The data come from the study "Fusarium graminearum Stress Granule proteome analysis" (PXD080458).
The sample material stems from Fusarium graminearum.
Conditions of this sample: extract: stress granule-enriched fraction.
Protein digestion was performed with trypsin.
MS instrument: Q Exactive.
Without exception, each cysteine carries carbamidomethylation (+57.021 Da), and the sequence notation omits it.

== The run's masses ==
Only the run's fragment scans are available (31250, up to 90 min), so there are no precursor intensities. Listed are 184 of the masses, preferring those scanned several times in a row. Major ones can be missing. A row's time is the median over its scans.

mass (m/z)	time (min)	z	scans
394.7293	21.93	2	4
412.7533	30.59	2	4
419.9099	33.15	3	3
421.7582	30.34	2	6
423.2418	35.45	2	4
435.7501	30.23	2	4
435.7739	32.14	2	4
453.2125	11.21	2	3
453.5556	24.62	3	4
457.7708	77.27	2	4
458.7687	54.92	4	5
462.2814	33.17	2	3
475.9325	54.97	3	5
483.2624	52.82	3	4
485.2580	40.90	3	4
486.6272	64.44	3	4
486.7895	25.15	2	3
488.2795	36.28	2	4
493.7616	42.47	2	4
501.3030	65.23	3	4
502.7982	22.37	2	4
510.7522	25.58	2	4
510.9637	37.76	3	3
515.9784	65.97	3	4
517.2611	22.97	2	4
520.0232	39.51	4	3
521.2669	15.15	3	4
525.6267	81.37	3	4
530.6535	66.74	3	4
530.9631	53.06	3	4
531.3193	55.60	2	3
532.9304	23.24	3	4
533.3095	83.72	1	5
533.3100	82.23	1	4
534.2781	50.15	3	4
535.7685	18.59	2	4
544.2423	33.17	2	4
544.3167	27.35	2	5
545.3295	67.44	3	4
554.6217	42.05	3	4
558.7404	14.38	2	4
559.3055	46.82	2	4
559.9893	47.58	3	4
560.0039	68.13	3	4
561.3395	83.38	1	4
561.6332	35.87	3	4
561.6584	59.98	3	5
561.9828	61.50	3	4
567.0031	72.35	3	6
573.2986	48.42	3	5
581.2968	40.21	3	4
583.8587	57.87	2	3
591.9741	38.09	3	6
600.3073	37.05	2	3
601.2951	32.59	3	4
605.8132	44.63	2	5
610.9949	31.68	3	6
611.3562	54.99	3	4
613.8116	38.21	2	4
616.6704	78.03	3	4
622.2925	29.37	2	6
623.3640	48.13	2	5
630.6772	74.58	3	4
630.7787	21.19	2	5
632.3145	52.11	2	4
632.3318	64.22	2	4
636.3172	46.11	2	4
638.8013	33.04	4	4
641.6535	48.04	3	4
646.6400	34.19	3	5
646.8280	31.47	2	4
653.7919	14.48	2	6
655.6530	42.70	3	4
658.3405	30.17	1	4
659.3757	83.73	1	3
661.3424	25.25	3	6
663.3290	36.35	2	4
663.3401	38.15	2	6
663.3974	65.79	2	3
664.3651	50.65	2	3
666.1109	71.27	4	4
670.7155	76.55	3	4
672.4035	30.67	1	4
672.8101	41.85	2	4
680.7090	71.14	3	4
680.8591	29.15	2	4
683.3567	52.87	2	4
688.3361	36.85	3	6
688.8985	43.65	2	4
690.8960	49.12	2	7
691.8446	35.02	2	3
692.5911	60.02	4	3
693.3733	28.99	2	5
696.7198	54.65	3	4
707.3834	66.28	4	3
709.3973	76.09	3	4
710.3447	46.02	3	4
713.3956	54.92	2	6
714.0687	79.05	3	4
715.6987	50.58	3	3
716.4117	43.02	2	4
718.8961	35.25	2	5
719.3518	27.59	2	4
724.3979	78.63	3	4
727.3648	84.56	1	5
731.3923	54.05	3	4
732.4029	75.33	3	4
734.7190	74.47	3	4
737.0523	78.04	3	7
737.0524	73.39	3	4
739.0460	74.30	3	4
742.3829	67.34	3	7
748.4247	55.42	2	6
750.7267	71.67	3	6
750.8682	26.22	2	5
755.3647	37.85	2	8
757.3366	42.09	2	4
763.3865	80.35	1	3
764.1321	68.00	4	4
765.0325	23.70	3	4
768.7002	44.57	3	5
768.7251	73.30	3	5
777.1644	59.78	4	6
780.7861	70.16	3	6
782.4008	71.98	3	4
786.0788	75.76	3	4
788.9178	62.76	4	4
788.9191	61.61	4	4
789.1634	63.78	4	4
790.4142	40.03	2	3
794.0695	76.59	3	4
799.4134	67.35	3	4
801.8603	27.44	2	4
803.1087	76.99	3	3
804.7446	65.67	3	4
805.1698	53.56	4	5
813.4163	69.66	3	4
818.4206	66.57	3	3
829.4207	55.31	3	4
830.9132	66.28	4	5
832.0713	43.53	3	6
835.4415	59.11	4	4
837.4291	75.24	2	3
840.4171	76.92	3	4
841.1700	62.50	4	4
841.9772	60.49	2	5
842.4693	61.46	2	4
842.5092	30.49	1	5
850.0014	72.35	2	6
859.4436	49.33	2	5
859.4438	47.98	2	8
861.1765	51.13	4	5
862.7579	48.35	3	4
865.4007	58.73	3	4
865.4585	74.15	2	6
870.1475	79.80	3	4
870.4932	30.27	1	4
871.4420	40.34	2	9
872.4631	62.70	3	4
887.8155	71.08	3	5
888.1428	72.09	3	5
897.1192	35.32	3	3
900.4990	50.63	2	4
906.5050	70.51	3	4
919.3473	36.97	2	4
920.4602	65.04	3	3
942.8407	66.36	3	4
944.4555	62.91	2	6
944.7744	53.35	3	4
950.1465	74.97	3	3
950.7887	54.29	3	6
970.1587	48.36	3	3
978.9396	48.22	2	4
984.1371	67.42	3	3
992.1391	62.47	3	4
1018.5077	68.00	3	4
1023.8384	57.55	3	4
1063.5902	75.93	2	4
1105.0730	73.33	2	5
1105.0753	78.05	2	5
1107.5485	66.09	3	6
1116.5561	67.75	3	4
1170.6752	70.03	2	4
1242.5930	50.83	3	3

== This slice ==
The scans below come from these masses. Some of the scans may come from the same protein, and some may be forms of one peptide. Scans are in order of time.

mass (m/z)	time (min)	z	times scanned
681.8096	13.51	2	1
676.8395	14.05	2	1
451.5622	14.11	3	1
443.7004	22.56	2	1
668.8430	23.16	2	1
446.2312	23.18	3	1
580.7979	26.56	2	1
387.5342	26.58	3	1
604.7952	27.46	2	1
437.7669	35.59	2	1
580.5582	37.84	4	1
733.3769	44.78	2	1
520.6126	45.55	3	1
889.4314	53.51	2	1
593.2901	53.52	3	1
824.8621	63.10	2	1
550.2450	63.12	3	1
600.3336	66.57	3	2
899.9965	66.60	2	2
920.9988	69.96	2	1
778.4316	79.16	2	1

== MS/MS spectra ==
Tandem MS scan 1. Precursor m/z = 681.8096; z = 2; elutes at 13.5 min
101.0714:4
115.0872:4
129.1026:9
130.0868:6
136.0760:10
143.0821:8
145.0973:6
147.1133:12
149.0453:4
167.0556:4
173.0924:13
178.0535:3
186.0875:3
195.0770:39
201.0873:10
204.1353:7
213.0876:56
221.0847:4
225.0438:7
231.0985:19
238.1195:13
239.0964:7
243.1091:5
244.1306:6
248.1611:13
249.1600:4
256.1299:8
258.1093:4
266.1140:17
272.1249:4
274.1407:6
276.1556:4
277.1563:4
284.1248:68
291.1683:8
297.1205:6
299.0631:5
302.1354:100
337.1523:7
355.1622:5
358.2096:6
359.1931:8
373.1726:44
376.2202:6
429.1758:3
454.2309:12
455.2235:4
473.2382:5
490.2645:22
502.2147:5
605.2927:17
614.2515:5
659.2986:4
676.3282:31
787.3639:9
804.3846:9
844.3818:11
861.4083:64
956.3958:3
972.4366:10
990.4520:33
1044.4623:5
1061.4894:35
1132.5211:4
Labelled peaks:
147.1133 → y1 +K
248.1611 → y2 +T
376.2202 → y3 +Q
490.2645 → y4 +N
605.2927 → y5 +D
676.3282 → y6 +A
804.3846 → y7 +Q
861.4083 → y8 +G
990.4520 → y9 +E
1061.4894 → y10 +A
1132.5211 → y11 +A
231.0985 → b2 +(ac)-ST
302.1354 → b3 +A
373.1726 → b4 +A
502.2147 → b5 +E
129.1026 → y1-H2O
130.0868 → y1-NH3
358.2096 → y3-H2O
359.1931 → y3-NH3
473.2382 → y4-NH3
659.2986 → y6-NH3
787.3639 → y7-NH3
844.3818 → y8-NH3
972.4366 → y9-H2O
1044.4623 → y10-NH3
213.0876 → b2-H2O
284.1248 → b3-H2O
355.1622 → b4-H2O
274.1407 → a3
115.0872 → internal AA-CO
143.0821 → internal AA
145.0973 → internal TA-CO
173.0924 → internal TA
186.0875 → internal GQ
201.0873 → internal AE
243.1091 → internal NQ
244.1306 → internal TAA
258.1093 → internal AEG
272.1249 → internal AAE
429.1758 → internal QADN
101.0714 → imm. Q
Top hit: (ac)-STAAEGQADNQTK 99%

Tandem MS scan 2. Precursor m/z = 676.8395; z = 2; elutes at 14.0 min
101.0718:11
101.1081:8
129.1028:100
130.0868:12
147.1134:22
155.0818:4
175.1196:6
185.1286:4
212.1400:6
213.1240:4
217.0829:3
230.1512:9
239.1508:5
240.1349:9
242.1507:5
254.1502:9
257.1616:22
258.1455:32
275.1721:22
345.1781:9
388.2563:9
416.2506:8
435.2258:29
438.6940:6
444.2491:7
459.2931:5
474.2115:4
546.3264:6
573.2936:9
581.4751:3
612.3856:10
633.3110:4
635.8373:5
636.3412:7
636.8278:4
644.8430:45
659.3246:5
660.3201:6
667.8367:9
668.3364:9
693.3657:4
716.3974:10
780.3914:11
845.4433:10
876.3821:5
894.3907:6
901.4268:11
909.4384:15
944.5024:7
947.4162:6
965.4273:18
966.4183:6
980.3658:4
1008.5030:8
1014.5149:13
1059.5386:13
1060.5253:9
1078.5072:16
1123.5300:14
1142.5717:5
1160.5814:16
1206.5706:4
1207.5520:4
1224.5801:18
Labelled peaks:
147.1134 → y1 +K
275.1721 → y2 +Q
388.2563 → y3 +I
459.2931 → y4 +A
546.3264 → y5 +S
693.3657 → y6 +M(ox)
780.3914 → y7 +S
909.4384 → y8 +E
1008.5030 → y9 +V
1123.5300 → y10 +D
1224.5801 → y11 +T
230.1512 → b2 +KT
345.1781 → b3 +D
444.2491 → b4 +V
573.2936 → b5 +E
660.3201 → b6 +S
894.3907 → b8 +M(ox)S
965.4273 → b9 +A
1078.5072 → b10 +I
1206.5706 → b11 +Q
129.1028 → y1-H2O
130.0868 → y1-NH3
257.1616 → y2-H2O
258.1455 → y2-NH3
716.3974 → y7-CH4SO
845.4433 → y8-CH4SO
944.5024 → y9-CH4SO
1059.5386 → y10-CH4SO
1160.5814 → y11-CH4SO
1207.5520 → y11-NH3
212.1400 → b2-H2O
213.1240 → b2-NH3
876.3821 → b8-H2O
438.6940 → b8-H2O++
901.4268 → b9-CH4SO
947.4162 → b9-H2O
474.2115 → b9-H2O++
1014.5149 → b10-CH4SO
1142.5717 → b11-CH4SO
101.1081 → a1
416.2506 → a4
644.8430 → precursor-CH4SO++
667.8367 → precursor-H2O++
185.1286 → internal AI
217.0829 → internal TD
242.1507 → internal IQ
101.0718 → imm. Q
668.3364 → precursor-H2O++ M+1
Top hit: KTDVESM(ox)SAIQK 99%

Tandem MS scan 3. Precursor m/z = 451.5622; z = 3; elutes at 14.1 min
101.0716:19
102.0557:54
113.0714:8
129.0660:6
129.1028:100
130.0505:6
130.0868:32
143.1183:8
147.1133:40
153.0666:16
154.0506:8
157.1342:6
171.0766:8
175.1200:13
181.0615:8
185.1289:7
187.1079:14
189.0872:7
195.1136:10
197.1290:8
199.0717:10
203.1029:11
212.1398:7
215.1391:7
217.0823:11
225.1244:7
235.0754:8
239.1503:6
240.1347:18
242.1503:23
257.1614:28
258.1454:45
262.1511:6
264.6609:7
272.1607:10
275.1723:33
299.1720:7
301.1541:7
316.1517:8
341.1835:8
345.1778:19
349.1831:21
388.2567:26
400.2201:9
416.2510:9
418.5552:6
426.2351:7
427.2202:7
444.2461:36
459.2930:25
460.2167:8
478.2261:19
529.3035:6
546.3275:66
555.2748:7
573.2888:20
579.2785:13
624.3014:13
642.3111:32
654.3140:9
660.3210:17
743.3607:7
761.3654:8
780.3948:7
Same neutral mass as scan 2, at another charge and at about the same time. The peaks in common include scan 2's b5, b6, y1, y2, y3, y4, y5 and y7.
Labelled peaks:
147.1133 → y1 +K
275.1723 → y2 +Q
388.2567 → y3 +I
459.2930 → y4 +A
546.3275 → y5 +S
780.3948 → y7 +SM(ox)
345.1778 → b3 +KTD
444.2461 → b4 +V
573.2888 → b5 +E
660.3210 → b6 +S
129.1028 → y1-H2O
130.0868 → y1-NH3
257.1614 → y2-H2O
258.1454 → y2-NH3
529.3035 → y5-NH3
264.6609 → y5-H2O++
212.1398 → b2-H2O
426.2351 → b4-H2O
427.2202 → b4-NH3
555.2748 → b5-H2O
642.3111 → b6-H2O
743.3607 → b7-CH4SO
416.2510 → a4
157.1342 → internal AI-CO
185.1289 → internal AI
189.0872 → internal TD-CO
199.0717 → internal TD-H2O
217.0823 → internal TD
235.0754 → internal SM(ox)
242.1503 → internal IQ
272.1607 → internal SAI
316.1517 → internal TDV
400.2201 → internal SAIQ
101.0716 → imm. Q
102.0557 → imm. E
Top hit: KTDVESM(ox)SAIQK 99%

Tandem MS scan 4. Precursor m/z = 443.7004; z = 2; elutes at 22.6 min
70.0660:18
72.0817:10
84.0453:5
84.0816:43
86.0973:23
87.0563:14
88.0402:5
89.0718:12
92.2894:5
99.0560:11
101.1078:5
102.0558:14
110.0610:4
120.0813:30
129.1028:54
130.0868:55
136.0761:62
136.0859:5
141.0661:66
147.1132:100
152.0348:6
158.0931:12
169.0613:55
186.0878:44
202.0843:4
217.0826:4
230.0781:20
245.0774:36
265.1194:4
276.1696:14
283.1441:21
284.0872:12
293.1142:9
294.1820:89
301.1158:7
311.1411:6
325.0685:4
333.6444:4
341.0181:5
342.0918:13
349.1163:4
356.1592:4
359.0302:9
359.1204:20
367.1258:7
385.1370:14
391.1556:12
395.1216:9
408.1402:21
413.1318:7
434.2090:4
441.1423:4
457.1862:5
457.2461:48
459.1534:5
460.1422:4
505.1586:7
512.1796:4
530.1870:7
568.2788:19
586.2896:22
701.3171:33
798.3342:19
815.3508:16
Labelled peaks:
147.1132 → y1 +K
294.1820 → y2 +F
457.2461 → y3 +Y
586.2896 → y4 +E
701.3171 → y5 +D
186.0878 → b2 +AN
301.1158 → b3 +D
129.1028 → y1-H2O
130.0868 → y1-NH3
276.1696 → y2-H2O
568.2788 → y4-H2O
798.3342 → y6-NH3
169.0613 → b2-NH3
284.0872 → b3-NH3
413.1318 → b4-NH3
158.0931 → a2
202.0843 → internal ND-CO
217.0826 → internal DE-CO
230.0781 → internal ND
245.0774 → internal DE
265.1194 → internal EY-CO
283.1441 → internal YF-CO
293.1142 → internal EY
311.1411 → internal YF
359.1204 → internal NDE
408.1402 → internal DEY
84.0453 → imm. E-H2O
84.0816 → imm. K-NH3
87.0563 → imm. N
88.0402 → imm. D
101.1078 → imm. K
102.0558 → imm. E
120.0813 → imm. F
136.0761 → imm. Y
Top hit: ANDEYFK 99%

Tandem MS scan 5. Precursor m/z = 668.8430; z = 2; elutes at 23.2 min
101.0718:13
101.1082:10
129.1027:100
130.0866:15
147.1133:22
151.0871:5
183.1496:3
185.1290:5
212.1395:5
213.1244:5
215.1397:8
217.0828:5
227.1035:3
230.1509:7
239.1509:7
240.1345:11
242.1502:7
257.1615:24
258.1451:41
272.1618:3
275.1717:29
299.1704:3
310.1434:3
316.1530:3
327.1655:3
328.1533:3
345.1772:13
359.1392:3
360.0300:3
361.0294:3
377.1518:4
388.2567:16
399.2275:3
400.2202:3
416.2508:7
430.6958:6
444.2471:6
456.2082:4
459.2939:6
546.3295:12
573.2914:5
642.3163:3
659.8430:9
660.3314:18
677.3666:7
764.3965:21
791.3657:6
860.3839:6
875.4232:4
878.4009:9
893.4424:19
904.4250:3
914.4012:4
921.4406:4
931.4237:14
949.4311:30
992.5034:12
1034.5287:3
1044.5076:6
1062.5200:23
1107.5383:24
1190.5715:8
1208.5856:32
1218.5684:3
Against scan 2, this peptide measures about 15.99 Da lighter. Recurring here: scan 2's b3, b4, b5, y1, y2, y3, y4 and y5. Shifted by that mass: that scan's b8 to 878.4009, b9 to 949.4311, b10 to 1062.5200, b11 to 1190.5715, y6 to 677.3666.
Labelled peaks:
147.1133 → y1 +K
275.1717 → y2 +Q
388.2567 → y3 +I
459.2939 → y4 +A
546.3295 → y5 +S
677.3666 → y6 +M
764.3965 → y7 +S
893.4424 → y8 +E
992.5034 → y9 +V
1107.5383 → y10 +D
1208.5856 → y11 +T
230.1509 → b2 +KT
345.1772 → b3 +D
444.2471 → b4 +V
573.2914 → b5 +E
791.3657 → b7 +SM
878.4009 → b8 +S
949.4311 → b9 +A
1062.5200 → b10 +I
1190.5715 → b11 +Q
129.1027 → y1-H2O
130.0866 → y1-NH3
257.1615 → y2-H2O
258.1451 → y2-NH3
875.4232 → y8-H2O
212.1395 → b2-H2O
213.1244 → b2-NH3
327.1655 → b3-H2O
328.1533 → b3-NH3
642.3163 → b6-H2O
860.3839 → b8-H2O
430.6958 → b8-H2O++
931.4237 → b9-H2O
1044.5076 → b10-H2O
101.1082 → a1
416.2508 → a4
921.4406 → a9
1034.5287 → a10
659.8430 → precursor-H2O++
185.1290 → internal AI
217.0828 → internal TD
242.1502 → internal IQ
272.1618 → internal SAI
316.1530 → internal TDV
377.1518 → internal SMSA
400.2202 → internal SAIQ
101.0718 → imm. Q
Top hit: KTDVESMSAIQK 99%

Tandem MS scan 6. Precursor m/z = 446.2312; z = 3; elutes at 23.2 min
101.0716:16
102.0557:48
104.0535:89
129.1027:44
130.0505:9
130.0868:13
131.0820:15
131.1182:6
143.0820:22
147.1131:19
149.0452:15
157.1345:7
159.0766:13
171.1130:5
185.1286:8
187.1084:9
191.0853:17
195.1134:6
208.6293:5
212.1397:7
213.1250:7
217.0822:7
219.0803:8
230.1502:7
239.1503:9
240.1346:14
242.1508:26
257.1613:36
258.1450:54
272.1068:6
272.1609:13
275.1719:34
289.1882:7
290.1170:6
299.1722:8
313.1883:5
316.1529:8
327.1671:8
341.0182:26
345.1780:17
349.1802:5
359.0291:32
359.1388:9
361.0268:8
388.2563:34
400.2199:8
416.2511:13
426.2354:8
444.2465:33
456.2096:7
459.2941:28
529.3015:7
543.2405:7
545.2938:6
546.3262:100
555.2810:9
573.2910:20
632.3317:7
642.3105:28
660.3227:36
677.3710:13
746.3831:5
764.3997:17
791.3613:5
The same neutral mass as scan 5, at another charge and at about the same time. Shared peaks include that scan's b7, y1, y2, y3, y4, y5, y6 and y7.
Labelled peaks:
147.1131 → y1 +K
275.1719 → y2 +Q
388.2563 → y3 +I
459.2941 → y4 +A
546.3262 → y5 +S
677.3710 → y6 +M
764.3997 → y7 +S
230.1502 → b2 +KT
345.1780 → b3 +D
444.2465 → b4 +V
573.2910 → b5 +E
660.3227 → b6 +S
791.3613 → b7 +M
129.1027 → y1-H2O
130.0868 → y1-NH3
257.1613 → y2-H2O
258.1450 → y2-NH3
529.3015 → y5-NH3
746.3831 → y7-H2O
212.1397 → b2-H2O
213.1250 → b2-NH3
327.1671 → b3-H2O
426.2354 → b4-H2O
555.2810 → b5-H2O
642.3105 → b6-H2O
416.2511 → a4
545.2938 → a5
131.0820 → internal SA-CO
157.1345 → internal AI-CO
159.0766 → internal SA
185.1286 → internal AI
191.0853 → internal SM-CO
217.0822 → internal TD
219.0803 → internal SM
242.1508 → internal IQ
272.1068 → internal MSA-H2O
272.1609 → internal SAI
290.1170 → internal MSA
313.1883 → internal AIQ
316.1529 → internal TDV
400.2199 → internal SAIQ
101.0716 → imm. Q
102.0557 → imm. E
104.0535 → imm. M
Top hit: KTDVESMSAIQK 99%

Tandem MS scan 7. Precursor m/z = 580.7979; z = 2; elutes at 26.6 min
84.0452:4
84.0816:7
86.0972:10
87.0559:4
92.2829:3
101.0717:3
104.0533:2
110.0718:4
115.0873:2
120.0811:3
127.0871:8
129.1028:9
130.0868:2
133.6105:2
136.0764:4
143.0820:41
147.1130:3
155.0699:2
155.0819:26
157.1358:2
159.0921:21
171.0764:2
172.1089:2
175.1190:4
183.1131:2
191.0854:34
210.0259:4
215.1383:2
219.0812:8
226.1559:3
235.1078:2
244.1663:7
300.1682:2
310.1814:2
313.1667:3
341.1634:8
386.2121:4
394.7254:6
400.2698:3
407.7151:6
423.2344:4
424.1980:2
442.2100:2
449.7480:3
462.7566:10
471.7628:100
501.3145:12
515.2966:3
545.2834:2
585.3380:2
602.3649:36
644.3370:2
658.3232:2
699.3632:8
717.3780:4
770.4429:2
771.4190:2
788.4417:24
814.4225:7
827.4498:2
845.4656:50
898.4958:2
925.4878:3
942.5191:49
Labelled peaks:
147.1130 → y1 +K
244.1663 → y2 +P
400.2698 → y3 +R
501.3145 → y4 +T
602.3649 → y5 +T
788.4417 → y6 +W
394.7254 → y6++
845.4656 → y7 +G
423.2344 → y7++
942.5191 → y8 +P
471.7628 → y8++
219.0812 → b2 +SM
129.1028 → y1-H2O
130.0868 → y1-NH3
226.1559 → y2-H2O
585.3380 → y5-NH3
771.4190 → y6-NH3
386.2121 → y6-NH3++
827.4498 → y7-H2O
925.4878 → y8-NH3
462.7566 → y8-H2O++
191.0854 → a2
127.0871 → internal PG-CO
155.0819 → internal PG
341.1634 → internal PGW
442.2100 → internal PGWT
545.2834 → internal WTTR
699.3632 → internal PGWTTR
84.0816 → imm. K-NH3
104.0533 → imm. M
159.0921 → imm. W
Top hit: SMPGWTTRPK 99%

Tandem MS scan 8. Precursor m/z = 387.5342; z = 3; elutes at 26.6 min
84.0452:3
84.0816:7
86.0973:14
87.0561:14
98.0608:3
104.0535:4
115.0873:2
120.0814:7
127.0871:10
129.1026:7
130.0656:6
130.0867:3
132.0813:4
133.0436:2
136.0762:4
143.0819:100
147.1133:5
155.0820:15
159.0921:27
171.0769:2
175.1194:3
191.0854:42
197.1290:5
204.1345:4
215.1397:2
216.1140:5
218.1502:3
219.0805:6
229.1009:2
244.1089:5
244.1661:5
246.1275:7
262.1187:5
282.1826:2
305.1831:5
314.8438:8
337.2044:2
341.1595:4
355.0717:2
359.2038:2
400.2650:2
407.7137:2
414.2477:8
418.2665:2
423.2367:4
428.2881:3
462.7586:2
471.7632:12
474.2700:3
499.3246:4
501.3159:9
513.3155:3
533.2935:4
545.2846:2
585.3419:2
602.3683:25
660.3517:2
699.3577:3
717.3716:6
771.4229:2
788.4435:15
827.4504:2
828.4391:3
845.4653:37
Same neutral mass as scan 7, at another charge and at about the same time. Shared peaks include that scan's y2, y3, y4, y5, y6, y7, y7++ and y8++.
Labelled peaks:
147.1133 → y1 +K
244.1661 → y2 +P
400.2650 → y3 +R
501.3159 → y4 +T
602.3683 → y5 +T
788.4435 → y6 +W
845.4653 → y7 +G
423.2367 → y7++
471.7632 → y8++ +P
314.8438 → y8+++
219.0805 → b2 +SM
129.1026 → y1-H2O
130.0867 → y1-NH3
585.3419 → y5-NH3
771.4229 → y6-NH3
827.4504 → y7-H2O
828.4391 → y7-NH3
462.7586 → y8-H2O++
191.0854 → a2
127.0871 → internal PG-CO
155.0820 → internal PG
216.1140 → internal GW-CO
229.1009 → internal MP
244.1089 → internal GW
341.1595 → internal PGW
359.2038 → internal TTR
545.2846 → internal WTTR
699.3577 → internal PGWTTR
84.0816 → imm. K-NH3
104.0535 → imm. M
159.0921 → imm. W
Top hit: SMPGWTTRPK 99%

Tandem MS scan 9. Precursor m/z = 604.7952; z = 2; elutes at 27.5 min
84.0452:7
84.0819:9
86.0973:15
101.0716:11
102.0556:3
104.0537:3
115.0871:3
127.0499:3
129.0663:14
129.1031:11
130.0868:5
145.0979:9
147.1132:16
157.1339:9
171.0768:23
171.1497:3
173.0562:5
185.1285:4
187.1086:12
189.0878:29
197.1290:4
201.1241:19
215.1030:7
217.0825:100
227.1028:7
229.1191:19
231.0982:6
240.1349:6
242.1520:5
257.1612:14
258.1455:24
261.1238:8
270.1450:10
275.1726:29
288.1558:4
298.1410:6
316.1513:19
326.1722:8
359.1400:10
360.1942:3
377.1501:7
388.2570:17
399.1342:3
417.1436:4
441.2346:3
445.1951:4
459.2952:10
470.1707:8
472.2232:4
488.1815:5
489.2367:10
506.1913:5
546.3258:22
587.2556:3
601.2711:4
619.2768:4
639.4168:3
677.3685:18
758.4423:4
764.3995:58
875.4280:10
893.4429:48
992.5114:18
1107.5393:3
Compared with scan 5, the neutral mass is about 128.10 Da lighter. Shared peaks include that scan's y3, y4, y5, y6, y7, y8, y9 and y10. Shifted by that mass: scan 5's b3 to 217.0825 (b2 here), b4 to 316.1513 (b3 here), b5 to 445.1951 (b4 here).
Labelled peaks:
147.1132 → y1 +K
275.1726 → y2 +Q
388.2570 → y3 +I
459.2952 → y4 +A
546.3258 → y5 +S
677.3685 → y6 +M
764.3995 → y7 +S
893.4429 → y8 +E
992.5114 → y9 +V
1107.5393 → y10 +D
217.0825 → b2 +TD
316.1513 → b3 +V
445.1951 → b4 +E
129.1031 → y1-H2O
130.0868 → y1-NH3
257.1612 → y2-H2O
258.1455 → y2-NH3
875.4280 → y8-H2O
298.1410 → b3-H2O
189.0878 → a2
288.1558 → a3
157.1339 → internal AI-CO
185.1285 → internal AI
187.1086 → internal DV-CO
201.1241 → internal VE-CO
215.1030 → internal DV
229.1191 → internal VE
242.1520 → internal IQ
377.1501 → internal SMSA
84.0452 → imm. E-H2O
84.0819 → imm. K-NH3
86.0973 → imm. L/I
101.0716 → imm. Q
102.0556 → imm. E
104.0537 → imm. M
Top hit: TDVESMSAIQK 99%

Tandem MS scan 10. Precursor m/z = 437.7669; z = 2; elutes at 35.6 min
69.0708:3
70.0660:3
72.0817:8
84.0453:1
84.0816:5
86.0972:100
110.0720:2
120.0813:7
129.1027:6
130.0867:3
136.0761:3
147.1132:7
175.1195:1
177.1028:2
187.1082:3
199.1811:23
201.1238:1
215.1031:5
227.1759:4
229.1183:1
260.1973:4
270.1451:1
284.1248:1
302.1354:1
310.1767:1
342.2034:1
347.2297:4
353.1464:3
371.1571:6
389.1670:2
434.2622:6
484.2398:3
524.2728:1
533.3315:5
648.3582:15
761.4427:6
Labelled peaks:
147.1132 → y1 +K
260.1973 → y2 +I
347.2297 → y3 +S
434.2622 → y4 +S
533.3315 → y5 +V
648.3582 → y6 +D
761.4427 → y7 +L
227.1759 → b2 +IL
342.2034 → b3 +D
129.1027 → y1-H2O
130.0867 → y1-NH3
199.1811 → a2
187.1082 → internal VS
201.1238 → internal SI
215.1031 → internal DV
229.1183 → internal LD
284.1248 → internal DVS-H2O
302.1354 → internal DVS
389.1670 → internal DVSS
72.0817 → imm. V
84.0816 → imm. K-NH3
86.0972 → imm. L/I
Top hit: ILDVSSIK 99%

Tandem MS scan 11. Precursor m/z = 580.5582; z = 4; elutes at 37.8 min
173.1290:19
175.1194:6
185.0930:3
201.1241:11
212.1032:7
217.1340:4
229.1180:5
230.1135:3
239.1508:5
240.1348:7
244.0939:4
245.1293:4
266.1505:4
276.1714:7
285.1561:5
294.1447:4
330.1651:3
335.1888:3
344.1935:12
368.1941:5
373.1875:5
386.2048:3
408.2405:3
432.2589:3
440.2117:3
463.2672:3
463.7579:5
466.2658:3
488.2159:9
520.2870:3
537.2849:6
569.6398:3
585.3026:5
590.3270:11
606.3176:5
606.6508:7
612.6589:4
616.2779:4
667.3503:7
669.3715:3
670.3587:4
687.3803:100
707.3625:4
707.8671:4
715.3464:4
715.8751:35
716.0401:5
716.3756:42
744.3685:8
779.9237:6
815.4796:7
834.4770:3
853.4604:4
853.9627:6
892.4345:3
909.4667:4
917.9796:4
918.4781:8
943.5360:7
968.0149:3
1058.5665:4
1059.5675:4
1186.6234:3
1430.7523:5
Labelled peaks:
175.1194 → y1 +R
432.2589 → y4 +SGL
590.3270 → y6 +GT
687.3803 → y7 +P
344.1935 → y7++
815.4796 → y8 +K
408.2405 → y8++
943.5360 → y9 +Q
1058.5665 → y10 +D
1186.6234 → y11 +Q
667.3503 → y12++ +F
1430.7523 → y13 +P
715.8751 → y13++
779.9237 → y14++ +K
520.2870 → y14+++
853.4604 → y15++ +F
917.9796 → y16++ +E
285.1561 → b3 +GVQ
386.2048 → b4 +T
669.3715 → y7-H2O
670.3587 → y7-NH3
335.1888 → y7-H2O++
463.2672 → y9-H2O++
463.7579 → y9-NH3++
585.3026 → y11-NH3++
707.3625 → y13-NH3++
909.4667 → y16-NH3++
368.1941 → b4-H2O
173.1290 → internal TV-CO
201.1241 → internal TV
212.1032 → internal QT-H2O
217.1340 → internal PF-CO
229.1180 → internal VE
230.1135 → internal QT
244.0939 → internal QD
245.1293 → internal PF
276.1714 → internal FK
330.1651 → internal TVE
373.1875 → internal PFQ
488.2159 → internal PFQD
616.2779 → internal PFQDQ
744.3685 → internal PFQDQK
707.8671 → y13-NH3++ M+1
716.3756 → y13++ M+1
853.9627 → y15++ M+1
918.4781 → y16++ M+1
1059.5675 → y10 M+1
Top hit: GVQTVEFKPFQDQKPGTSGLR 99%

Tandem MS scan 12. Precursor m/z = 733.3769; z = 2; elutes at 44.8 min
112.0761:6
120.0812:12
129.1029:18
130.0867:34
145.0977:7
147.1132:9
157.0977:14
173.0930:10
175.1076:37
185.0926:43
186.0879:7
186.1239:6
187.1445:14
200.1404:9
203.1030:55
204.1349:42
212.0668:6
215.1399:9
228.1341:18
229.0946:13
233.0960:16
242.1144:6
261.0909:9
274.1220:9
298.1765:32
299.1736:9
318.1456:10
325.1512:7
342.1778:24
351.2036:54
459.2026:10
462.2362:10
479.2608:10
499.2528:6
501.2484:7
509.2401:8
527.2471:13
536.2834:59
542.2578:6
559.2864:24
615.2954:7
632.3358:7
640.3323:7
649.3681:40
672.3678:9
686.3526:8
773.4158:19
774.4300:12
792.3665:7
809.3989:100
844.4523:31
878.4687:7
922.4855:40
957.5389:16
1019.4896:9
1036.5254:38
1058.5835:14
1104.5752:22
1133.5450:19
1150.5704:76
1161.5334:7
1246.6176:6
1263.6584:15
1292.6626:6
Labelled peaks:
147.1132 → y1 +K
204.1349 → y2 +G
351.2036 → y3 +F
479.2608 → y4 +Q
536.2834 → y5 +G
649.3681 → y6 +L
809.3989 → y7 +C
922.4855 → y8 +L
1036.5254 → y9 +N
1150.5704 → y10 +N
1263.6584 → y11 +I
632.3358 → y11++
203.1030 → b2 +TT
129.1029 → y1-H2O
130.0867 → y1-NH3
186.1239 → y2-H2O
462.2362 → y4-NH3
792.3665 → y7-NH3
1133.5450 → y10-NH3
1246.6176 → y11-NH3
185.0926 → b2-H2O
298.1765 → b3-H2O
527.2471 → b5-NH3
640.3323 → b6-NH3
175.1076 → a2
186.0879 → internal GQ
187.1445 → internal TI-CO
200.1404 → internal IN-CO
215.1399 → internal TI
228.1341 → internal IN
229.0946 → internal NN
274.1220 → internal LC
299.1736 → internal LGQ
342.1778 → internal INN
459.2026 → internal CLGQ
501.2484 → internal NLCL
120.0812 → imm. F
Top hit: TTINNLCLGQFGK 99%

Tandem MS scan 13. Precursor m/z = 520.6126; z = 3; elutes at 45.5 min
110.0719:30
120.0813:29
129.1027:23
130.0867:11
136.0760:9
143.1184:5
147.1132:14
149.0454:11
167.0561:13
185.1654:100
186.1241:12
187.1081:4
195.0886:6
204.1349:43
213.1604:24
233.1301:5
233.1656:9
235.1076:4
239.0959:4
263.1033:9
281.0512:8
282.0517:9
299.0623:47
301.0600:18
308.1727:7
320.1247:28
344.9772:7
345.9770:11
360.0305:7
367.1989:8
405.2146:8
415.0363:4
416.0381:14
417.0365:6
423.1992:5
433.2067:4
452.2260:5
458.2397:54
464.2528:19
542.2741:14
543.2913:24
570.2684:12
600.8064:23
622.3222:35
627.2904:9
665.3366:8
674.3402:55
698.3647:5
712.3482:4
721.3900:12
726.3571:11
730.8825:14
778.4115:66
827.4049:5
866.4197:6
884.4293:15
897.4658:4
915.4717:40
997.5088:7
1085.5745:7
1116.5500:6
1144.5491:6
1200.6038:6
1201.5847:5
Labelled peaks:
147.1132 → y1 +K
204.1349 → y2 +G
367.1989 → y3 +Y
464.2528 → y4 +P
622.3222 → y6 +TG
721.3900 → y7 +V
778.4115 → y8 +G
915.4717 → y9 +H
458.2397 → y9++
1085.5745 → y11 +GL
543.2913 → y11++
1200.6038 → y12 +D
600.8064 → y12++
674.3402 → y13++ +F
730.8825 → y14++ +L
213.1604 → b2 +VL
129.1027 → y1-H2O
130.0867 → y1-NH3
186.1241 → y2-H2O
187.1081 → y2-NH3
897.4658 → y9-H2O
665.3366 → y13-H2O++
698.3647 → b14-H2O++
185.1654 → a2
195.0886 → internal HG
235.1076 → internal FD-CO
263.1033 → internal FD
308.1727 → internal GLH
320.1247 → internal FDG
423.1992 → internal DGLH
433.2067 → internal LFDG
110.0719 → imm. H
120.0813 → imm. F
136.0760 → imm. Y
Top hit: VLFDGLHGVTGPYGK 99%

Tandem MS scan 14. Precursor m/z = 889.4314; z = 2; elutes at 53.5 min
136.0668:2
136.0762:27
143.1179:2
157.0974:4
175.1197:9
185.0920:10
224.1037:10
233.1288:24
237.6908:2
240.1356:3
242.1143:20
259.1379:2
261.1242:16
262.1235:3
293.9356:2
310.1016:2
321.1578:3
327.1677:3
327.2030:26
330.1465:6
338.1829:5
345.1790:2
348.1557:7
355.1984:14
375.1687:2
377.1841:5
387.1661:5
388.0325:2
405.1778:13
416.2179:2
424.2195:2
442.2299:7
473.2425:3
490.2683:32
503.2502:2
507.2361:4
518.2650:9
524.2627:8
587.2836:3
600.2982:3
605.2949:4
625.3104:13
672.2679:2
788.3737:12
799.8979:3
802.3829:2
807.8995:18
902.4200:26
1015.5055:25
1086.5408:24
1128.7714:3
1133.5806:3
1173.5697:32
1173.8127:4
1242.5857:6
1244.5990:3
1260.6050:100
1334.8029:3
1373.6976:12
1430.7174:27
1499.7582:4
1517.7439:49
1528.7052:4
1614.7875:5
Labelled peaks:
175.1197 → y1 +R
338.1829 → y2 +Y
524.2627 → y3 +W
625.3104 → y4 +T
788.3737 → y5 +Y
902.4200 → y6 +N
1015.5055 → y7 +L
1086.5408 → y8 +A
1173.5697 → y9 +S
587.2836 → y9++
1260.6050 → y10 +S
1373.6976 → y11 +I
1430.7174 → y12 +G
1517.7439 → y13 +S
1614.7875 → y14 +P
807.8995 → y14++
261.1242 → b2 +YP
348.1557 → b3 +S
405.1778 → b4 +G
518.2650 → b5 +I
605.2949 → b6 +S
321.1578 → y2-NH3
507.2361 → y3-NH3
1242.5857 → y10-H2O
330.1465 → b3-H2O
387.1661 → b4-H2O
233.1288 → a2
377.1841 → a4
490.2683 → a5
157.0974 → internal PS-CO
185.0920 → internal PS
224.1037 → internal PSG-H2O
242.1143 → internal PSG
345.1790 → internal SGIS
355.1984 → internal PSGI
442.2299 → internal PSGIS
136.0762 → imm. Y
Top hit: YPSGISSALNYTWYR 99%

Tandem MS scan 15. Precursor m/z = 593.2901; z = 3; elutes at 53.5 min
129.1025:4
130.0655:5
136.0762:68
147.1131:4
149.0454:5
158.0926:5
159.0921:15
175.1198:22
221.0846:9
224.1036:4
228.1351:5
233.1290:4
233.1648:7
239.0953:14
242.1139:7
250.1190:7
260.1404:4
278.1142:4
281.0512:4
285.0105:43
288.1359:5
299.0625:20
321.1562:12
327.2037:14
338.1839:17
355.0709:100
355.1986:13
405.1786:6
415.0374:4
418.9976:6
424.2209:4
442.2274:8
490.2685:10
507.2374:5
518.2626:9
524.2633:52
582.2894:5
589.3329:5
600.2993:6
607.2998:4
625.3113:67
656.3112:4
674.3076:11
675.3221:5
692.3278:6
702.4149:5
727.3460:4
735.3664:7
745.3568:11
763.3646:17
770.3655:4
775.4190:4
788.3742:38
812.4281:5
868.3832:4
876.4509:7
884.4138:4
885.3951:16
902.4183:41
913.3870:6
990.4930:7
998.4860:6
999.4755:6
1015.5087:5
The same neutral mass as scan 14, at another charge and at about the same time. Shared peaks include that scan's b5, y1, y2, y3, y4, y5, y6 and y7.
Labelled peaks:
175.1198 → y1 +R
338.1839 → y2 +Y
524.2633 → y3 +W
625.3113 → y4 +T
788.3742 → y5 +Y
902.4183 → y6 +N
1015.5087 → y7 +L
405.1786 → b4
518.2626 → b5 +I
692.3278 → b7 +SS
763.3646 → b8 +A
876.4509 → b9 +L
990.4930 → b10 +N
158.0926 → y1-NH3
321.1562 → y2-NH3
507.2374 → y3-NH3
607.2998 → y4-H2O
770.3655 → y5-H2O
884.4138 → y6-H2O
885.3951 → y6-NH3
998.4860 → y7-NH3
745.3568 → b8-H2O
233.1290 → a2
490.2685 → a5
735.3664 → a8
224.1036 → internal PSG-H2O
228.1351 → internal LN
242.1139 → internal PSG
250.1190 → internal NY-CO
260.1404 → internal TW-CO
278.1142 → internal NY
288.1359 → internal TW
355.1986 → internal PSGI
136.0762 → imm. Y
159.0921 → imm. W
Top hit: YPSGISSALNYTWYR 99%

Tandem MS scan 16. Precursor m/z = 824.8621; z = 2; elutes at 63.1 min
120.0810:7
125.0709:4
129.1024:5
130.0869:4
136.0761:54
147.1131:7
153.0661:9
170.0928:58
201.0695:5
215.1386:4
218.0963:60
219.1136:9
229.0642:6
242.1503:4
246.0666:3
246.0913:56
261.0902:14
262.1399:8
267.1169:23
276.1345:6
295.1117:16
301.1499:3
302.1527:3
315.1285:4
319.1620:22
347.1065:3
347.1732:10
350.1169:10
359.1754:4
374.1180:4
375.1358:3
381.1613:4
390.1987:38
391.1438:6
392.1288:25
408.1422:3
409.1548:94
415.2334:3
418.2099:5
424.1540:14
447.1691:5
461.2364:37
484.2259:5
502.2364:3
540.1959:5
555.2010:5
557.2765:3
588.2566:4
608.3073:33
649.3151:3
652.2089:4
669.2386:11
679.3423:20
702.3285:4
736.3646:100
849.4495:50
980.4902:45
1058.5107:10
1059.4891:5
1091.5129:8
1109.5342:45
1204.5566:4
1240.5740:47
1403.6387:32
Labelled peaks:
147.1131 → y1 +K
262.1399 → y2 +D
319.1620 → y3 +G
390.1987 → y4 +A
461.2364 → y5 +A
608.3073 → y6 +F
679.3423 → y7 +A
736.3646 → y8 +G
849.4495 → y9 +L
980.4902 → y10 +M
1109.5342 → y11 +E
1240.5740 → y12 +M
1403.6387 → y13 +Y
702.3285 → y13++
246.0913 → b2 +NM
409.1548 → b3 +Y
540.1959 → b4 +M
669.2386 → b5 +E
129.1024 → y1-H2O
130.0869 → y1-NH3
301.1499 → y3-H2O
1091.5129 → y11-H2O
229.0642 → b2-NH3
391.1438 → b3-H2O
392.1288 → b3-NH3
652.2089 → b5-NH3
218.0963 → a2
381.1613 → a3
219.1136 → internal AF
242.1503 → internal LGA
261.0902 → internal ME
267.1169 → internal MY-CO
276.1345 → internal GAF
295.1117 → internal MY
302.1527 → internal MLG
315.1285 → internal AAGD
347.1732 → internal GAFA
424.1540 → internal YME
120.0810 → imm. F
136.0761 → imm. Y
Top hit: NMYMEMLGAFAAGDK 99%

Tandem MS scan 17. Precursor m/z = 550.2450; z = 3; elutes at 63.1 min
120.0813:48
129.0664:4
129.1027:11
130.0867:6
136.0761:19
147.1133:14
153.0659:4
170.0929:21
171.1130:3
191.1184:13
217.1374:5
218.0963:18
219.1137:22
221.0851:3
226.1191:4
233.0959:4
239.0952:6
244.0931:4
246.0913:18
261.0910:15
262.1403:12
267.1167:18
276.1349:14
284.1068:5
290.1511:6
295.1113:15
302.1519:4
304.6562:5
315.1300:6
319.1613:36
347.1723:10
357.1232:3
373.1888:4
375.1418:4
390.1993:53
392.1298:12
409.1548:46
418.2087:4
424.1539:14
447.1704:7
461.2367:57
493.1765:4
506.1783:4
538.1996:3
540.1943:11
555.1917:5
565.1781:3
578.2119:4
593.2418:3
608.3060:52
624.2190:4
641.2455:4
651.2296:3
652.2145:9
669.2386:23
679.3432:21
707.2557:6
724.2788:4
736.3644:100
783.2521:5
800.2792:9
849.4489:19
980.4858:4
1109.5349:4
Same neutral mass as scan 16, at another charge and at about the same time. Shared peaks include scan 16's y4, y5, y6, y7, y8, y9, y10 and y11.
Labelled peaks:
147.1133 → y1 +K
262.1403 → y2 +D
319.1613 → y3 +G
390.1993 → y4 +A
461.2367 → y5 +A
608.3060 → y6 +F
304.6562 → y6++
679.3432 → y7 +A
736.3644 → y8 +G
849.4489 → y9 +L
980.4858 → y10 +M
1109.5349 → y11 +E
246.0913 → b2 +NM
409.1548 → b3 +Y
540.1943 → b4 +M
669.2386 → b5 +E
800.2792 → b6 +M
129.1027 → y1-H2O
130.0867 → y1-NH3
392.1298 → b3-NH3
651.2296 → b5-H2O
652.2145 → b5-NH3
783.2521 → b6-NH3
218.0963 → a2
641.2455 → a5
129.0664 → internal GA
171.1130 → internal LG
191.1184 → internal AF-CO
219.1137 → internal AF
233.0959 → internal ME-CO
244.0931 → internal AGD
261.0910 → internal ME
267.1167 → internal MY-CO
276.1349 → internal GAF
290.1511 → internal AFA
295.1113 → internal MY
302.1519 → internal MLG
315.1300 → internal AAGD
347.1723 → internal GAFA
373.1888 → internal MLGA
424.1539 → internal YME
555.1917 → internal MYME
120.0813 → imm. F
136.0761 → imm. Y
Top hit: NMYMEMLGAFAAGDK 99%

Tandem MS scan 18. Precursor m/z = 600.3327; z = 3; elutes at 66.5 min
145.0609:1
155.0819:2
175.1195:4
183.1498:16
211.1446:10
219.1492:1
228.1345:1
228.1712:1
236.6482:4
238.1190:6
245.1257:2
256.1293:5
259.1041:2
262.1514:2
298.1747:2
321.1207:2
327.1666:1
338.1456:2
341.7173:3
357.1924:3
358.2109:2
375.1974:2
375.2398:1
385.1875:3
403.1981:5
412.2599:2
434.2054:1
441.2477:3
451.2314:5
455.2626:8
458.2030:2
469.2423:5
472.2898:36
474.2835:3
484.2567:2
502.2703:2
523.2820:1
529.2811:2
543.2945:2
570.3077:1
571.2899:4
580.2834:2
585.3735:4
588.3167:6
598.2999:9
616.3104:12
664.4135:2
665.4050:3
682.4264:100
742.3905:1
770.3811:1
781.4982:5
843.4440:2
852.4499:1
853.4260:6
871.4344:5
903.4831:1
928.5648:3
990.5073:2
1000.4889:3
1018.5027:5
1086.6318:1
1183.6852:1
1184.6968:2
Labelled peaks:
175.1195 → y1 +R
262.1514 → y2 +S
375.2398 → y3 +L
472.2898 → y4 +P
236.6482 → y4++
585.3735 → y5 +L
682.4264 → y6 +P
341.7173 → y6++
781.4982 → y7 +V
928.5648 → y8 +F
1086.6318 → y10 +GT
1183.6852 → y11 +P
145.0609 → b2 +SG
259.1041 → b4 +GG
469.2423 → b6 +PL
616.3104 → b7 +F
770.3811 → b9 +PG
871.4344 → b10 +T
1018.5027 → b11 +F
245.1257 → y2-NH3
358.2109 → y3-NH3
455.2626 → y4-NH3
228.1345 → y4-NH3++
664.4135 → y6-H2O
665.4050 → y6-NH3
338.1456 → b5-H2O
451.2314 → b6-H2O
598.2999 → b7-H2O
853.4260 → b10-H2O
1000.4889 → b11-H2O
441.2477 → a6
588.3167 → a7
742.3905 → a9
843.4440 → a10
990.5073 → a11
155.0819 → internal GP
183.1498 → internal PL-CO
211.1446 → internal PL
238.1190 → internal PGT-H2O
256.1293 → internal PGT
298.1747 → internal PLS
403.1981 → internal FPGT
502.2703 → internal PGTFV
1184.6968 → y11 M+1
Top hit: SGGGPLFPGTFVPLPLSR 99%

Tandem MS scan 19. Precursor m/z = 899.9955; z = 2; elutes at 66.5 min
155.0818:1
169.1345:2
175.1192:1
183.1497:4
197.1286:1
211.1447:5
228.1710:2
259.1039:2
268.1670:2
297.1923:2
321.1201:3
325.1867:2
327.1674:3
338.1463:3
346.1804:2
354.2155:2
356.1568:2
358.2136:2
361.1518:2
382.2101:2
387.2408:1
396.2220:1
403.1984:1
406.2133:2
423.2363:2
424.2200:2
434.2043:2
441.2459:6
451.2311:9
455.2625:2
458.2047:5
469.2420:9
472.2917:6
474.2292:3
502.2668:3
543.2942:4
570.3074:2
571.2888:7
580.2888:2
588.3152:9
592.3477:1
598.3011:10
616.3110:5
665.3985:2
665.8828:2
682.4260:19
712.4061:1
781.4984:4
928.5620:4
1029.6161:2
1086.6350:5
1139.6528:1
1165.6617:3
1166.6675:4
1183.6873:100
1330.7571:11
The same neutral mass as scan 18, at another charge and at about the same time. Recurring here: scan 18's b7, y1, y4, y6, y7, y8, y10 and y11.
Labelled peaks:
175.1192 → y1 +R
472.2917 → y4 +PLS
682.4260 → y6 +PL
781.4984 → y7 +V
928.5620 → y8 +F
1029.6161 → y9 +T
1086.6350 → y10 +G
1183.6873 → y11 +P
592.3477 → y11++
1330.7571 → y12 +F
665.8828 → y12++
259.1039 → b4
356.1568 → b5 +P
469.2420 → b6 +L
616.3110 → b7 +F
358.2136 → y3-NH3
455.2625 → y4-NH3
665.3985 → y6-NH3
1166.6675 → y11-NH3
338.1463 → b5-H2O
451.2311 → b6-H2O
598.3011 → b7-H2O
441.2459 → a6
588.3152 → a7
155.0818 → internal GP
169.1345 → internal VP-CO
183.1497 → internal PL-CO
197.1286 → internal VP
211.1447 → internal PL
268.1670 → internal GPL
325.1867 → internal GGPL
403.1984 → internal FPGT
502.2668 → internal PGTFV
Top hit: SGGGPLFPGTFVPLPLSR 99%

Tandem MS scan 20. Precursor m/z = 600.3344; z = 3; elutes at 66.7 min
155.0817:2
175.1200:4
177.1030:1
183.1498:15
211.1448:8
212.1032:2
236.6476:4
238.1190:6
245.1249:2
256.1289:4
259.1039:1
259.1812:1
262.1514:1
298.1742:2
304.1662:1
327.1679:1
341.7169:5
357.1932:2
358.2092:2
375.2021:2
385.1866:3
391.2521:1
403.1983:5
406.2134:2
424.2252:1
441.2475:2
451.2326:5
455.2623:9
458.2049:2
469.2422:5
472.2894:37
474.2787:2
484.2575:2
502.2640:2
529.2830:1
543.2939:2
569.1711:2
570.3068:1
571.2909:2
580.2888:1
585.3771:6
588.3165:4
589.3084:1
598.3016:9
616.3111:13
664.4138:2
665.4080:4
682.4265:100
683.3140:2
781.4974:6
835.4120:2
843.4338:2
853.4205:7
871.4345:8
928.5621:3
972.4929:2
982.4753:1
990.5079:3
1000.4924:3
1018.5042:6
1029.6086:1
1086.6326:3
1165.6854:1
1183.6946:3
The same neutral mass as scan 19, in a different charge state and at about the same time. Recurring here: that scan's y1, y4, y6, y7, y8, y9, y10 and y11.
Labelled peaks:
175.1200 → y1 +R
262.1514 → y2 +S
472.2894 → y4 +PL
236.6476 → y4++
585.3771 → y5 +L
682.4265 → y6 +P
341.7169 → y6++
781.4974 → y7 +V
391.2521 → y7++
928.5621 → y8 +F
1029.6086 → y9 +T
1086.6326 → y10 +G
1183.6946 → y11 +P
259.1039 → b4
469.2422 → b6 +PL
616.3111 → b7 +F
871.4345 → b10 +PGT
1018.5042 → b11 +F
245.1249 → y2-NH3
358.2092 → y3-NH3
455.2623 → y4-NH3
664.4138 → y6-H2O
665.4080 → y6-NH3
1165.6854 → y11-H2O
451.2326 → b6-H2O
598.3016 → b7-H2O
853.4205 → b10-H2O
1000.4924 → b11-H2O
441.2475 → a6
588.3165 → a7
843.4338 → a10
990.5079 → a11
155.0817 → internal GP
183.1498 → internal PL-CO
211.1448 → internal PL
212.1032 → internal GGP
238.1190 → internal PGT-H2O
256.1289 → internal PGT
403.1983 → internal FPGT
502.2640 → internal PGTFV
Top hit: SGGGPLFPGTFVPLPLSR 99%

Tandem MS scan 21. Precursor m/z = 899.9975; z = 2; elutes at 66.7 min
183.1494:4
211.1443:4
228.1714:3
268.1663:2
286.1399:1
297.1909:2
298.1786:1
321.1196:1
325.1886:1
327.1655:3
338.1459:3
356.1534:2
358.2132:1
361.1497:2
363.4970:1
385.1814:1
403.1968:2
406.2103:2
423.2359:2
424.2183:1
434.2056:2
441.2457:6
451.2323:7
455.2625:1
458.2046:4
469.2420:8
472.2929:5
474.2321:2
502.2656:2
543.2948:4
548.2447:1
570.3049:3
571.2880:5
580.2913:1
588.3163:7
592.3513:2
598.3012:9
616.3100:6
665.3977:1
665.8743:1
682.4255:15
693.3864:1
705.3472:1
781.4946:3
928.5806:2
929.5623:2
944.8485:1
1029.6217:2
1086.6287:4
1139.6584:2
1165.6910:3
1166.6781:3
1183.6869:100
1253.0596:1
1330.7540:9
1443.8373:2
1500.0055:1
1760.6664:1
The same neutral mass as scan 20, in a different charge state and at about the same time. Recurring here: that scan's b6, b7, y4, y6, y7, y10 and y11.
Labelled peaks:
472.2929 → y4
682.4255 → y6 +PL
781.4946 → y7 +V
1086.6287 → y10 +GTF
1183.6869 → y11 +P
592.3513 → y11++
1330.7540 → y12 +F
665.8743 → y12++
1443.8373 → y13 +L
356.1534 → b5
469.2420 → b6 +L
616.3100 → b7 +F
358.2132 → y3-NH3
455.2625 → y4-NH3
665.3977 → y6-NH3
338.1459 → b5-H2O
451.2323 → b6-H2O
598.3012 → b7-H2O
441.2457 → a6
588.3163 → a7
183.1494 → internal PL-CO
211.1443 → internal PL
268.1663 → internal GPL
298.1786 → internal PLS
325.1886 → internal GGPL
403.1968 → internal FPGT
502.2656 → internal PGTFV
Top hit: SGGGPLFPGTFVPLPLSR 90%

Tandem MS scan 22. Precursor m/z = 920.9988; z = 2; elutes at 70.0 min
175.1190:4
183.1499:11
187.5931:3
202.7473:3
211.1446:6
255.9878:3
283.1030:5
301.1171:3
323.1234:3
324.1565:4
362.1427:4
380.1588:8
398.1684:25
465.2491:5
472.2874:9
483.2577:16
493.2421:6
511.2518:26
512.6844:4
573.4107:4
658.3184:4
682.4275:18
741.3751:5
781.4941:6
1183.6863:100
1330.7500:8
Labelled peaks:
175.1190 → y1 +R
472.2874 → y4 +PLS
682.4275 → y6 +PL
781.4941 → y7 +V
1183.6863 → y11
1330.7500 → y12 +F
301.1171 → b4
398.1684 → b5 +P
511.2518 → b6 +L
658.3184 → b7 +F
283.1030 → b4-H2O
380.1588 → b5-H2O
493.2421 → b6-H2O
483.2577 → a6
183.1499 → internal PL-CO
211.1446 → internal PL
Top hit: (ac)-SGGGPLFPGTFVPLPLSR 35%

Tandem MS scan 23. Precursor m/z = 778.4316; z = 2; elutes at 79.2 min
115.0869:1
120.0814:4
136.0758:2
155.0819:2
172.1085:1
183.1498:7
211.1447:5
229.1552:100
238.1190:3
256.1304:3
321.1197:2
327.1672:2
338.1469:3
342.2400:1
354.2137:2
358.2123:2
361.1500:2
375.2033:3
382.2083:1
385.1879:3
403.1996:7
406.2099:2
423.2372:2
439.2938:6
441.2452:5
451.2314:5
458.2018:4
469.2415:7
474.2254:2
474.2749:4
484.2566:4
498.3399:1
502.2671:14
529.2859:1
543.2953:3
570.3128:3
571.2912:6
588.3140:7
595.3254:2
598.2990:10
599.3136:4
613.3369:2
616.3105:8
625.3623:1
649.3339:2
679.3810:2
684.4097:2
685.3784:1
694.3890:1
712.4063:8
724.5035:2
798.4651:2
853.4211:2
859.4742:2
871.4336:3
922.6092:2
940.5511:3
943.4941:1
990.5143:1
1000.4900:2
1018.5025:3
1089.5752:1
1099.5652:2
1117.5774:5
Compared with scan 18, this peptide measures about 243.13 Da lighter. Recurring here: that scan's b6, b7, b10 and b11. Moved by the same mass: scan 18's y4 to 229.1552 (y2 here), y5 to 342.2400 (y3 here), y6 to 439.2938 (y4 here), y11 to 940.5511 (y9 here).
Labelled peaks:
229.1552 → y2 +PL
342.2400 → y3 +L
439.2938 → y4 +P
940.5511 → y9
469.2415 → b6
616.3105 → b7 +F
871.4336 → b10 +PGT
1018.5025 → b11 +F
1117.5774 → b12 +V
211.1447 → y2-H2O
338.1469 → b5-H2O
451.2314 → b6-H2O
598.2990 → b7-H2O
853.4211 → b10-H2O
1000.4900 → b11-H2O
1099.5652 → b12-H2O
441.2452 → a6
588.3140 → a7
990.5143 → a11
1089.5752 → a12
155.0819 → internal GP
238.1190 → internal PGT-H2O
256.1304 → internal PGT
358.2123 → internal PLF
403.1996 → internal FPGT
502.2671 → internal PGTFV
613.3369 → internal PLFPGT
120.0814 → imm. F
Top hit: SGGGPLFPGTFVPLPL 90%

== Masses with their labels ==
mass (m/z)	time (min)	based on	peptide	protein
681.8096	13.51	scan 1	(ac)-STAAEGQADNQTK	Phosphoglucomutase (A0A8H3Q6H5)
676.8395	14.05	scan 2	KTDVESM(ox)SAIQK	Tim44-like domain-containing protein (A0A2H3H7L6)
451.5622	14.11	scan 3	KTDVESM(ox)SAIQK	Tim44-like domain-containing protein (A0A2H3H7L6)
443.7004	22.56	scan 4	ANDEYFK	Tim44-like domain-containing protein (A0A2H3H7L6)
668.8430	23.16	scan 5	KTDVESMSAIQK	Tim44-like domain-containing protein (A0A2H3H7L6)
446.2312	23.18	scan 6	KTDVESMSAIQK	Tim44-like domain-containing protein (A0A2H3H7L6)
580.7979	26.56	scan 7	SMPGWTTRPK	Tim44-like domain-containing protein (A0A2H3H7L6)
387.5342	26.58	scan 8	SMPGWTTRPK	Tim44-like domain-containing protein (A0A2H3H7L6)
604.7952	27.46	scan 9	TDVESMSAIQK	Tim44-like domain-containing protein (A0A2H3H7L6)
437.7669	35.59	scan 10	ILDVSSIK	Phosphoglucomutase (A0A8H3Q6H5)
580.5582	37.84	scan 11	GVQTVEFKPFQDQKPGTSGLR	Phosphoglucomutase (A0A8H3Q6H5)
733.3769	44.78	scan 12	TTINNLCLGQFGK	Tim44-like domain-containing protein (A0A2H3H7L6)
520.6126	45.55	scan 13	VLFDGLHGVTGPYGK	Phosphoglucomutase (A0A8H3Q6H5)
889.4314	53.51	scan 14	YPSGISSALNYTWYR	Tim44-like domain-containing protein (A0A2H3H7L6)
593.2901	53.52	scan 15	YPSGISSALNYTWYR	Tim44-like domain-containing protein (A0A2H3H7L6)
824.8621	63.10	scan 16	NMYMEMLGAFAAGDK	Tim44-like domain-containing protein (A0A2H3H7L6)
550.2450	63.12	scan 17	NMYMEMLGAFAAGDK	Tim44-like domain-containing protein (A0A2H3H7L6)
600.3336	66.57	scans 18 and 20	SGGGPLFPGTFVPLPLSR	Tim44-like domain-containing protein (A0A2H3H7L6)
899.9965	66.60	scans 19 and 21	SGGGPLFPGTFVPLPLSR	Tim44-like domain-containing protein (A0A2H3H7L6)
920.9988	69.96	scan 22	(ac)-SGGGPLFPGTFVPLPLSR (only a guess)	Tim44-like domain-containing protein (A0A2H3H7L6), if the peptide is right
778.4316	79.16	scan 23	SGGGPLFPGTFVPLPL	Tim44-like domain-containing protein (A0A2H3H7L6)

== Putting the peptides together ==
- Scans 1, 10, 11 and 13: 4 peptides of Phosphoglucomutase (MDCFG202_LOCUS278313, A0A8H3Q6H5, Gibberella zeae). These scans cover residues 20-32, 165-172, 306-326 and 515-529 of its 857 residues.
- Scans 2, 3, 4, 5, 6, 7, 8, 9, 12, 14, 15, 16, 17, 18, 19, 20, 21 and 23: 9 peptides of Tim44-like domain-containing protein (FUG_LOCUS251709, A0A2H3H7L6, Gibberella zeae). These scans cover residues 50-61, 63-102, 120-129 and 143-170 of its 307 residues. Scan 22 may belong here too.